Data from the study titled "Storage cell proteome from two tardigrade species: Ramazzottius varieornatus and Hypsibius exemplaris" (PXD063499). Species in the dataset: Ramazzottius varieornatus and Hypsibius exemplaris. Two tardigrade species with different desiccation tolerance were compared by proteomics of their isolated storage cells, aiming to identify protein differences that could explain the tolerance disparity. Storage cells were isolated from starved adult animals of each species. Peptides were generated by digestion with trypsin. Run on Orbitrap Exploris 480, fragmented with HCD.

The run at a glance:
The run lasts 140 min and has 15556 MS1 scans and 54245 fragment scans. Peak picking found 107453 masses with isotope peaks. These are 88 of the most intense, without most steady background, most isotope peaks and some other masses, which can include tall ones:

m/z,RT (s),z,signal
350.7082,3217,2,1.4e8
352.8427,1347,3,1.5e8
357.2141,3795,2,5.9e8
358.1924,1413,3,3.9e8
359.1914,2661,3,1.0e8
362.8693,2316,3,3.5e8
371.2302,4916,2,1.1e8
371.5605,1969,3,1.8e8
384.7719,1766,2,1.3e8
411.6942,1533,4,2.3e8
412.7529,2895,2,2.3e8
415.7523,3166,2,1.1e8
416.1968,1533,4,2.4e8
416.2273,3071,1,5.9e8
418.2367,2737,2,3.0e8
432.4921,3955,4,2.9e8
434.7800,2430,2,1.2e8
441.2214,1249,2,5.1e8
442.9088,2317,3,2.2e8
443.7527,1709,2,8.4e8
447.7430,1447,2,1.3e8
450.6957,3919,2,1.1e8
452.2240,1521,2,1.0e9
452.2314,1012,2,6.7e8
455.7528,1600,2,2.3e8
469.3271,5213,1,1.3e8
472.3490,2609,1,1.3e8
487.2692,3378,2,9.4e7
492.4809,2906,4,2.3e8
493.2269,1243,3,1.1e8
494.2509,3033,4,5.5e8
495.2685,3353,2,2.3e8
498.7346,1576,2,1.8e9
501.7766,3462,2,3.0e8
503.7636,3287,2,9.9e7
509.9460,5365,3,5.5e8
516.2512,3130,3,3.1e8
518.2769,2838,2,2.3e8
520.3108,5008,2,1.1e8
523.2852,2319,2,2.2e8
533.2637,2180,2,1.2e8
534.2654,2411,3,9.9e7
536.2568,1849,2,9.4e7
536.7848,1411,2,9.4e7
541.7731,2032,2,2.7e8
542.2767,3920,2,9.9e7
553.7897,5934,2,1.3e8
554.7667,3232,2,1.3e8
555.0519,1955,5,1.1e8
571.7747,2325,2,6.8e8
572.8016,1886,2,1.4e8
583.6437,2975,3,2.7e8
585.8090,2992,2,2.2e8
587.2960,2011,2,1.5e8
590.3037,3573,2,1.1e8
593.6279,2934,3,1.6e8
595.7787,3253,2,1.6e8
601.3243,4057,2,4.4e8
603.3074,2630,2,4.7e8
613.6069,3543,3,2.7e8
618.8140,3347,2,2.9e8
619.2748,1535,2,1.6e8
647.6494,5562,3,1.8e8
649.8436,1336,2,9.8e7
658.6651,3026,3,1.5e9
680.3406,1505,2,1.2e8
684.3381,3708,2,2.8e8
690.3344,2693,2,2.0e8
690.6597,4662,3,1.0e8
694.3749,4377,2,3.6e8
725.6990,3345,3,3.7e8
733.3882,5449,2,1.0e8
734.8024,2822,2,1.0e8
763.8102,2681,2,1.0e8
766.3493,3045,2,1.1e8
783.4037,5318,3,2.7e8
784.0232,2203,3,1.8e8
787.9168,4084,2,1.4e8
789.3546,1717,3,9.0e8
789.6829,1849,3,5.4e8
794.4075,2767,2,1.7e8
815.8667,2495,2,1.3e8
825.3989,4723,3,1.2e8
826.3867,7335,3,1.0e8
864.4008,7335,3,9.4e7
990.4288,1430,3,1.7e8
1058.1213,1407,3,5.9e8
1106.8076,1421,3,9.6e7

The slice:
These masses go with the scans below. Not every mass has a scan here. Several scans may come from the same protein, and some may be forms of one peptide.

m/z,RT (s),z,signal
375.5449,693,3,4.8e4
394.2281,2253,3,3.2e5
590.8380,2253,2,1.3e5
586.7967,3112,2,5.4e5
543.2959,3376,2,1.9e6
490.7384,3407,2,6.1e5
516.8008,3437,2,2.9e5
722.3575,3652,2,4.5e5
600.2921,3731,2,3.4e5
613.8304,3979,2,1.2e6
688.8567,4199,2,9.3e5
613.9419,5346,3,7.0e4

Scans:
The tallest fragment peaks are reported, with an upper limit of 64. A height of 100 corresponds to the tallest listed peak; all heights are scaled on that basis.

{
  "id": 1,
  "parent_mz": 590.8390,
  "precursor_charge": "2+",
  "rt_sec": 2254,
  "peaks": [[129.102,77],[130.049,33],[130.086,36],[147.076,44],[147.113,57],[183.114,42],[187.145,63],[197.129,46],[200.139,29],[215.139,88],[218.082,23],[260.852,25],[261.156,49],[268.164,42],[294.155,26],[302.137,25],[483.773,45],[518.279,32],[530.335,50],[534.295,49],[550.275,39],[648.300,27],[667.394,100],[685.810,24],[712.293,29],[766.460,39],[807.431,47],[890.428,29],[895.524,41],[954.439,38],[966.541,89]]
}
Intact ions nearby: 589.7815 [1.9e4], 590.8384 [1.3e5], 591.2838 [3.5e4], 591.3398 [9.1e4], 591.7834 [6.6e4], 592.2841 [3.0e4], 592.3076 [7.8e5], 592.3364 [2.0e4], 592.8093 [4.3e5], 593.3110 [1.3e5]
Fragment assignments: [(147.11, "y1 +K"), (261.16, "y2 +N"), (530.34, "y5 +GVI"), (667.39, "y6 +H"), (766.46, "y7 +V"), (966.54, "y9 +AE"), (483.77, "y9²⁺"), (534.30, "y10²⁺ +T"), (215.14, "b2 +LT"), (807.43, "b8"), (129.10, "y1-H2O"), (130.09, "y1-NH3"), (197.13, "b2-H2O"), (268.16, "b3-H2O"), (187.15, "a2"), (294.16, "int VHG"), (302.14, "int TAE")]
Peptide call: LTAEVHGVINK (0.99)
Source protein: MD-2-related lipid-recognition domain-containing protein (RvY_13241-1, A0A1D1VP34)

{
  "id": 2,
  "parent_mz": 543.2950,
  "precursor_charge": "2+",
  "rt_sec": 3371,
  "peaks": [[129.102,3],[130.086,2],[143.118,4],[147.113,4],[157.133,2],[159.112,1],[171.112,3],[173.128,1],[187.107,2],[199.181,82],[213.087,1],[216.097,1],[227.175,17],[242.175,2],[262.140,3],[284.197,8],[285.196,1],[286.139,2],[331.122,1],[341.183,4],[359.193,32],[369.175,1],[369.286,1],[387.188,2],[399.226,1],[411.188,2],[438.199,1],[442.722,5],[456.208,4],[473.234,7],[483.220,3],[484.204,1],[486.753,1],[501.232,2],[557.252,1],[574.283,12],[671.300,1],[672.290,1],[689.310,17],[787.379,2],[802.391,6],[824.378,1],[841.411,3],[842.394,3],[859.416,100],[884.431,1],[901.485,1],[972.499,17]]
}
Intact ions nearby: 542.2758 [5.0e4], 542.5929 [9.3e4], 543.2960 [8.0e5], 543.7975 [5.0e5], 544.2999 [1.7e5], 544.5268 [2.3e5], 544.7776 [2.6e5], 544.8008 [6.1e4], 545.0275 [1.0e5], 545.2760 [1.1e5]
Fragment assignments: [(147.11, "y1 +K"), (262.14, "y2 +D"), (359.19, "y3 +P"), (473.23, "y4 +N"), (574.28, "y5 +T"), (689.31, "y6 +D"), (802.39, "y7 +I"), (859.42, "y8 +G"), (972.50, "y9 +I"), (486.75, "y9²⁺"), (227.18, "b2 +II"), (284.20, "b3 +G"), (129.10, "y1-H2O"), (130.09, "y1-NH3"), (341.18, "y3-H2O"), (456.21, "y4-NH3"), (557.25, "y5-NH3"), (671.30, "y6-H2O"), (841.41, "y8-H2O"), (842.39, "y8-NH3"), (199.18, "a2"), (143.12, "int IG-CO"), (171.11, "int IG"), (213.09, "int PD"), (216.10, "int TN"), (286.14, "int GID"), (331.12, "int DTN"), (387.19, "int GIDT"), (399.23, "int IGID")]
Peptide call: IIGIDTNPDK (0.99)
Source protein: S-(hydroxymethyl)glutathione dehydrogenase (RvY_14921-1, A0A1D1VUH5)

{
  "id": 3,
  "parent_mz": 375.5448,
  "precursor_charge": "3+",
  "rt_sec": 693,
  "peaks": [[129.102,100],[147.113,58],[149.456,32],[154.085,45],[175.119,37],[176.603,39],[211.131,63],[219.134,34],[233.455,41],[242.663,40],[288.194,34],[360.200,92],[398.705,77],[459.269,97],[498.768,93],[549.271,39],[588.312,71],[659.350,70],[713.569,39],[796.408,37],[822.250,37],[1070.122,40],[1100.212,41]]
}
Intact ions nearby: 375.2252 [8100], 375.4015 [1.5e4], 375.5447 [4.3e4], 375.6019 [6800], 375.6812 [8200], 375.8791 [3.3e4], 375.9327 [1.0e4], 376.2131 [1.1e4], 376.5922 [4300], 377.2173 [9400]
Fragment assignments: [(175.12, "y1 +R"), (360.20, "y3 +AN"), (459.27, "y4 +V"), (588.31, "y5 +E"), (659.35, "y6 +A"), (796.41, "y7 +H"), (398.71, "y7²⁺"), (498.77, "y9²⁺ +LS")]
Peptide call: KLSHAEVANR (0.99)
Source protein: Large ribosomal subunit protein uL18 (RvY_14502, A0A1D1VZZ3)

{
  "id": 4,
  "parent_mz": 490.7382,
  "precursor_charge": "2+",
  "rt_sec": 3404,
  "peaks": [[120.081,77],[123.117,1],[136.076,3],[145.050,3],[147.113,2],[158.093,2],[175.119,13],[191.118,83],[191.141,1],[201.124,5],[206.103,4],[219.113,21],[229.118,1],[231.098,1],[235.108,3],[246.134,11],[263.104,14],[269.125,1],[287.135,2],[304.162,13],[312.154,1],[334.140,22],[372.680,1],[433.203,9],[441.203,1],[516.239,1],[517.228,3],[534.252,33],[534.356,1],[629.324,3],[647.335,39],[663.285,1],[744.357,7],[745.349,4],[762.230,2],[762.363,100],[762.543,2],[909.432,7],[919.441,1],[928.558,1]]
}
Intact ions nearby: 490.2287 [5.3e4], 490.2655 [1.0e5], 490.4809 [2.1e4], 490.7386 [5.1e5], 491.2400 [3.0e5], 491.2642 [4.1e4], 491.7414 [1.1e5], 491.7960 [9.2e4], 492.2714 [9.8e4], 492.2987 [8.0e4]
Fragment assignments: [(175.12, "y1 +R"), (304.16, "y2 +E"), (433.20, "y3 +E"), (534.25, "y4 +T"), (647.34, "y5 +L"), (762.36, "y6 +D"), (909.43, "y7 +F"), (219.11, "b2 +AF"), (334.14, "b3 +D"), (158.09, "y1-NH3"), (287.14, "y2-NH3"), (516.24, "y4-H2O"), (517.23, "y4-NH3"), (629.32, "y5-H2O"), (744.36, "y6-H2O"), (372.68, "y6-H2O²⁺"), (191.12, "a2"), (201.12, "int DL-CO"), (229.12, "int DL"), (231.10, "int TE"), (235.11, "int FD-CO"), (263.10, "int FD"), (120.08, "imm. F")]
Peptide call: AFDLTEER (0.99)
Source protein: Uncharacterized protein (RvY_03446-1, A0A1D1UNW3)

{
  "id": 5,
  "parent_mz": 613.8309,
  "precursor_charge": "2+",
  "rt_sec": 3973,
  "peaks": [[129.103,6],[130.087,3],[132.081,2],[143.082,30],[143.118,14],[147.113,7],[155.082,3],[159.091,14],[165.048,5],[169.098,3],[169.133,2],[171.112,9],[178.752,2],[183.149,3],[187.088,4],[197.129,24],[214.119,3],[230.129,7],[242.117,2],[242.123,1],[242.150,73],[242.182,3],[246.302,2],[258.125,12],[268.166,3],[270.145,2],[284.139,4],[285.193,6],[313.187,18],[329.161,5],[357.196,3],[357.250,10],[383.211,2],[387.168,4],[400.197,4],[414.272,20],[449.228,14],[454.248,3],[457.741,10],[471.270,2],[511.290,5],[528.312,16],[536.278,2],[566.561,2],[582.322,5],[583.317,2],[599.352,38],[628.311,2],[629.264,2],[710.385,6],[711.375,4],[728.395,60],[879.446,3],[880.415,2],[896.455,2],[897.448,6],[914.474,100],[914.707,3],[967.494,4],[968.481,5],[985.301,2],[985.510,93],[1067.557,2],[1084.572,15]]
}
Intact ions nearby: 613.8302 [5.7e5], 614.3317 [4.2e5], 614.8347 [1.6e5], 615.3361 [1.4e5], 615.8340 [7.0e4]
Fragment assignments: [(147.11, "y1 +K"), (357.25, "y3 +PL"), (414.27, "y4 +G"), (528.31, "y5 +N"), (599.35, "y6 +A"), (728.40, "y7 +E"), (914.47, "y8 +W"), (457.74, "y8²⁺"), (985.51, "y9 +A"), (1084.57, "y10 +V"), (143.08, "b2 +AA"), (242.15, "b3 +V"), (313.19, "b4 +A"), (628.31, "b6 +WE"), (129.10, "y1-H2O"), (130.09, "y1-NH3"), (511.29, "y5-NH3"), (582.32, "y6-NH3"), (710.39, "y7-H2O"), (711.38, "y7-NH3"), (896.46, "y8-H2O"), (897.45, "y8-NH3"), (449.23, "y8-NH3²⁺"), (967.49, "y9-H2O"), (968.48, "y9-NH3"), (1067.56, "y10-NH3"), (285.19, "a4"), (143.12, "int AV-CO"), (155.08, "int GP"), (171.11, "int AV"), (230.13, "int AW-CO"), (258.13, "int AW"), (268.17, "int GPL"), (387.17, "int AWE"), (159.09, "imm. W")]
Peptide call: AAVAWEANGPLK (0.99)
Source protein: S-(hydroxymethyl)glutathione dehydrogenase (RvY_14921-1, A0A1D1VUH5)

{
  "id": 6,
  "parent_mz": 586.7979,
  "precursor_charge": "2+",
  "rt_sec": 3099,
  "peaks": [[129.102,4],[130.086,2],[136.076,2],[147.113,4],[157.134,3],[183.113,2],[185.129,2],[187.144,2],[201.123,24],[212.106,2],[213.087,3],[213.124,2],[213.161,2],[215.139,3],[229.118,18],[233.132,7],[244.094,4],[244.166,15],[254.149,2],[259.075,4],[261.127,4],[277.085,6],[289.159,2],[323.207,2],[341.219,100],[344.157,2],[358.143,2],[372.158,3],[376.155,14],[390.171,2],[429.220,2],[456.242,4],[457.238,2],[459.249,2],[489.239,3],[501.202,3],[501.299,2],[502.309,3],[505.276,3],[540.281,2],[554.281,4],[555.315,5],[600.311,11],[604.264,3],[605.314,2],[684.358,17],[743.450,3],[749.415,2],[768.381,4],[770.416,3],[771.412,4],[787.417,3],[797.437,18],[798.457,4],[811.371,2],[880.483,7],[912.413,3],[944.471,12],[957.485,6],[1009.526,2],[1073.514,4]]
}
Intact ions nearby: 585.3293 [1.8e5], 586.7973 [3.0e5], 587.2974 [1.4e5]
Fragment assignments: [(147.11, "y1 +K"), (244.17, "y2 +P"), (341.22, "y3 +P"), (456.24, "y4 +D"), (555.32, "y5 +V"), (684.36, "y6 +E"), (797.44, "y7 +I"), (944.47, "y8 +M[Oxidation]"), (1073.51, "y9 +E"), (229.12, "b2 +VE"), (376.16, "b3 +M[Oxidation]"), (489.24, "b4 +I"), (129.10, "y1-H2O"), (130.09, "y1-NH3"), (323.21, "y3-H2O"), (880.48, "y8-CH4SO"), (1009.53, "y9-CH4SO"), (358.14, "b3-H2O"), (554.28, "b5-CH4SO"), (768.38, "b7-CH4SO"), (201.12, "a2"), (213.09, "int DP"), (233.13, "int M[Oxidation]I-CO"), (259.08, "int EM[Oxidation]-H2O"), (261.13, "int M[Oxidation]I"), (277.09, "int EM[Oxidation]"), (372.16, "int EM[Oxidation]I-H2O"), (390.17, "int EM[Oxidation]I")]
Peptide call: VEM[Oxidation]IEVDPPK (0.99)
Source protein: S-(hydroxymethyl)glutathione dehydrogenase (RvY_14921-1, A0A1D1VUH5)

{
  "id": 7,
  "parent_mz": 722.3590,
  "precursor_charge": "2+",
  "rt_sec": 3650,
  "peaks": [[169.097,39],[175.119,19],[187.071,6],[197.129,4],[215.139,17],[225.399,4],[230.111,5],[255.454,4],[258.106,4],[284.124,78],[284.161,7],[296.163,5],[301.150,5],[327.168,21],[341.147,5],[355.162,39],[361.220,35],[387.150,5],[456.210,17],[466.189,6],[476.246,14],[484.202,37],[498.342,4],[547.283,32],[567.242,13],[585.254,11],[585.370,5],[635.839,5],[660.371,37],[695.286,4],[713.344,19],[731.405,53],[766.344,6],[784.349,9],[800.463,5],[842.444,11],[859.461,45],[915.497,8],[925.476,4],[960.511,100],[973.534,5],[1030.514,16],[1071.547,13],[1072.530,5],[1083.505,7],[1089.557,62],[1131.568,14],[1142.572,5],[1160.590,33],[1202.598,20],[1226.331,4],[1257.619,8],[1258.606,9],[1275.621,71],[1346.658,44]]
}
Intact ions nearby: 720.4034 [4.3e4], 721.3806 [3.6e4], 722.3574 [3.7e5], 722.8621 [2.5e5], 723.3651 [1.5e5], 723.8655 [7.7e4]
Fragment assignments: no ion series assigned
Peptide call: unassigned
A peptide near this m/z would explain some peaks: EIATDDSQSPLIR/2 at m/z 722.87, with y1 175.12, y4 498.34, y5 585.37, y7 800.46, y9 1030.51, y10 1131.57, y11 1202.60

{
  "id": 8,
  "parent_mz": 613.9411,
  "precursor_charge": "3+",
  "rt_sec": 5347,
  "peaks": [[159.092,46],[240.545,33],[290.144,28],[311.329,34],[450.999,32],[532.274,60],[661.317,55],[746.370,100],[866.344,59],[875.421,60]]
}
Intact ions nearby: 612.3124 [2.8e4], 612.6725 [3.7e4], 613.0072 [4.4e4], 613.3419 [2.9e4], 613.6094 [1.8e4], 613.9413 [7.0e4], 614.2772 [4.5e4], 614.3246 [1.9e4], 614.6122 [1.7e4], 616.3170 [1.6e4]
Fragment assignments: [(290.14, "y2 +DR"), (532.27, "y4 +LE"), (746.37, "y6 +DV"), (875.42, "y7 +E"), (866.34, "b7")]
Peptide call: M[Oxidation]M[Oxidation]QSELNVEDVLEDR (0.90)
Source protein: Protein MIX23 (RvY_09094-1, A0A1D1VHB2)

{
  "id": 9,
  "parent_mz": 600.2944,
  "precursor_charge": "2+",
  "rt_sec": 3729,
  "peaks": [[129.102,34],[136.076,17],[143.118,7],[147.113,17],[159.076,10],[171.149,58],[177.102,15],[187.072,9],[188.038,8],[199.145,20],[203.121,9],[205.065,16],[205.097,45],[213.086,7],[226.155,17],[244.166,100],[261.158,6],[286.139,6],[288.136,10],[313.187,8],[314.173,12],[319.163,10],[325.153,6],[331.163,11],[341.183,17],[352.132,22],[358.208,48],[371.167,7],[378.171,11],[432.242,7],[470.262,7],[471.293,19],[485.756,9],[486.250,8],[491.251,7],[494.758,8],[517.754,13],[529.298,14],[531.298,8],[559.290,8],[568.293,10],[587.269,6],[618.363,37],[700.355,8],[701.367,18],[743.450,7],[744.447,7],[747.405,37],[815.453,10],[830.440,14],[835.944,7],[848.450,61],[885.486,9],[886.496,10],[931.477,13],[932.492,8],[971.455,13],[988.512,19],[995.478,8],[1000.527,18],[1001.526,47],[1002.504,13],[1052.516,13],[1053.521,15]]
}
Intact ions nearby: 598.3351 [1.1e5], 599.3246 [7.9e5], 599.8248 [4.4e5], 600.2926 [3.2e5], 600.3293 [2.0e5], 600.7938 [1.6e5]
Fragment assignments: [(147.11, "y1 +K"), (244.17, "y2 +P"), (358.21, "y3 +N"), (471.29, "y4 +I"), (618.36, "y5 +F"), (747.41, "y6 +E"), (848.45, "y7 +T"), (995.48, "y8 +M[Oxidation]"), (1052.52, "y9 +G"), (205.10, "b2 +FG"), (352.13, "b3 +M[Oxidation]"), (129.10, "y1-H2O"), (226.16, "y2-H2O"), (341.18, "y3-NH3"), (830.44, "y7-H2O"), (988.51, "y9-CH4SO"), (517.75, "y9-H2O²⁺"), (288.14, "b3-CH4SO"), (177.10, "a2"), (568.29, "precursor-CH4SO²⁺"), (205.07, "int GM[Oxidation]"), (261.16, "int FI"), (491.25, "int TEFI"), (1053.52, "y9 isotope")]
Peptide call: FGM[Oxidation]TEFINPK (0.99)
Source protein: S-(hydroxymethyl)glutathione dehydrogenase (RvY_14921-1, A0A1D1VUH5)

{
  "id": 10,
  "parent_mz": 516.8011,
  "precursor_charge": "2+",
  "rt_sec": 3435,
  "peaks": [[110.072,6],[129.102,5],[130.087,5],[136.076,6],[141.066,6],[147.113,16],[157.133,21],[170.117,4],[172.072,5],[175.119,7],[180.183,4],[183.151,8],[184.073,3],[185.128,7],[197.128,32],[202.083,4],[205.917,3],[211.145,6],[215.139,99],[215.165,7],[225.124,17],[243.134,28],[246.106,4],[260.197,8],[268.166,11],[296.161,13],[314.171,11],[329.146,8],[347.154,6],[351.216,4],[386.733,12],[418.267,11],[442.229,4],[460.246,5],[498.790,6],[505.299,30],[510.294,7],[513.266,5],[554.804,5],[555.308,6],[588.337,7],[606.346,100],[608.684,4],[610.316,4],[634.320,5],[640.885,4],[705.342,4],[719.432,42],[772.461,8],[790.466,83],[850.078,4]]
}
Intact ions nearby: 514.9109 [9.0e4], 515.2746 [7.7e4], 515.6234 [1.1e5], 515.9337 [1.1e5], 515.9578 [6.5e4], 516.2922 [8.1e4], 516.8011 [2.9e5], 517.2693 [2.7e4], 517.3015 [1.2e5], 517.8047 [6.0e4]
Fragment assignments: [(147.11, "y1 +K"), (260.20, "y2 +I"), (418.27, "y4 +GT"), (505.30, "y5 +S"), (606.35, "y6 +T"), (719.43, "y7 +L"), (790.47, "y8 +A"), (243.13, "b2 +EL"), (314.17, "b3 +A"), (129.10, "y1-H2O"), (130.09, "y1-NH3"), (588.34, "y6-H2O"), (351.22, "y7-H2O²⁺"), (772.46, "y8-H2O"), (386.73, "y8-H2O²⁺"), (225.12, "b2-H2O"), (296.16, "b3-H2O"), (510.29, "b5-H2O"), (215.14, "a2"), (157.13, "int LA-CO"), (185.13, "int LA"), (246.11, "int TSG"), (347.15, "int TSGT")]
Peptide call: ELALTSGTIK (0.99)
Source protein: Elongin-C (RvY_10009-1, A0A1D1VGN9)

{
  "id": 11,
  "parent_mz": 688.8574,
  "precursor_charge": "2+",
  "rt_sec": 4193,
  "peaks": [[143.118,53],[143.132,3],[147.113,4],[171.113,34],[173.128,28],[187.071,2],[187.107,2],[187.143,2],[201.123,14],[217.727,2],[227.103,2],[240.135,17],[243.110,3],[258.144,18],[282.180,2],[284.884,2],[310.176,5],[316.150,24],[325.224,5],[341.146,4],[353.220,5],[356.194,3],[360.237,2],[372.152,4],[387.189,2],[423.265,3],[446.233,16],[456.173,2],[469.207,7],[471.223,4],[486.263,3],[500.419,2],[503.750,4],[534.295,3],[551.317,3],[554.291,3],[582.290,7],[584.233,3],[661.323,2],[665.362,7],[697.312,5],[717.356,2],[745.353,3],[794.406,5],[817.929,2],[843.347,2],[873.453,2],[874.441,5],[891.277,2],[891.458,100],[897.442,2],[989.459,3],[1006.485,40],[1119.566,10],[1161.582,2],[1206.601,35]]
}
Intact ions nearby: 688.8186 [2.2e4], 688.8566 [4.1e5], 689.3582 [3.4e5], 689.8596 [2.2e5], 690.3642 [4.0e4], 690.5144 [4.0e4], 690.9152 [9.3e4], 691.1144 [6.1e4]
Fragment assignments: [(147.11, "y1 +K"), (310.18, "y2 +Y"), (423.27, "y3 +L"), (551.32, "y4 +Q"), (665.36, "y5 +N"), (794.41, "y6 +E"), (891.46, "y7 +P"), (446.23, "y7²⁺"), (1006.49, "y8 +D"), (503.75, "y8²⁺"), (1119.57, "y9 +L"), (1206.60, "y10 +S"), (171.11, "b2 +AV"), (258.14, "b3 +S"), (534.30, "y4-NH3"), (873.45, "y7-H2O"), (989.46, "y8-NH3"), (240.14, "b3-H2O"), (353.22, "b4-H2O"), (143.12, "a2"), (173.13, "int SL-CO"), (187.11, "int VS"), (201.12, "int SL"), (227.10, "int PE"), (243.11, "int NQ"), (316.15, "int SLD"), (341.15, "int PEN"), (356.19, "int NQL"), (372.15, "int ENQ"), (456.17, "int DPEN"), (469.21, "int PENQ"), (582.29, "int PENQL"), (745.35, "int PENQLY")]
Peptide call: AVSLDPENQLYK (0.99)
Source protein: Uncharacterized protein (RvY_03446-1, A0A1D1UNW3)

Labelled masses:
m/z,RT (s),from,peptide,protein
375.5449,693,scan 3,KLSHAEVANR,Large ribosomal subunit protein uL18 (A0A1D1VZZ3)
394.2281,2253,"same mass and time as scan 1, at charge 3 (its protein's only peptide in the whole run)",LTAEVHGVINK,MD-2-related lipid-recognition domain-containing protein (A0A1D1VP34) (rests on one peptide)
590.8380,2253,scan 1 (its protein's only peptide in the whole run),LTAEVHGVINK,MD-2-related lipid-recognition domain-containing protein (A0A1D1VP34) (rests on one peptide)
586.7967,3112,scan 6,VEM[Oxidation]IEVDPPK,S-(hydroxymethyl)glutathione dehydrogenase (A0A1D1VUH5)
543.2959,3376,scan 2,IIGIDTNPDK,S-(hydroxymethyl)glutathione dehydrogenase (A0A1D1VUH5)
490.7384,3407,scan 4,AFDLTEER,Uncharacterized protein (A0A1D1UNW3)
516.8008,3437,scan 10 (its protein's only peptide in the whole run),ELALTSGTIK,Elongin-C (A0A1D1VGN9) (rests on one peptide)
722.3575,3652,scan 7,unknown,-
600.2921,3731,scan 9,FGM[Oxidation]TEFINPK,S-(hydroxymethyl)glutathione dehydrogenase (A0A1D1VUH5)
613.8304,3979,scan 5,AAVAWEANGPLK,S-(hydroxymethyl)glutathione dehydrogenase (A0A1D1VUH5)
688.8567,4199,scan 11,AVSLDPENQLYK,Uncharacterized protein (A0A1D1UNW3)
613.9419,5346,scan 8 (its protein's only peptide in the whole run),M[Oxidation]M[Oxidation]QSELNVEDVLEDR,Protein MIX23 (A0A1D1VHB2) (rests on one peptide)

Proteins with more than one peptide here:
- Scans 2, 5, 6 and 9: 4 peptides of S-(hydroxymethyl)glutathione dehydrogenase (RvY_14921-1, A0A1D1VUH5). These scans cover residues 18-39, 227-236 and 243-252 of its 384 residues.
- Scans 4 and 11: 2 peptides of Uncharacterized protein (RvY_03446-1, A0A1D1UNW3). These scans cover residues 54-61 and 202-213 of its 372 residues.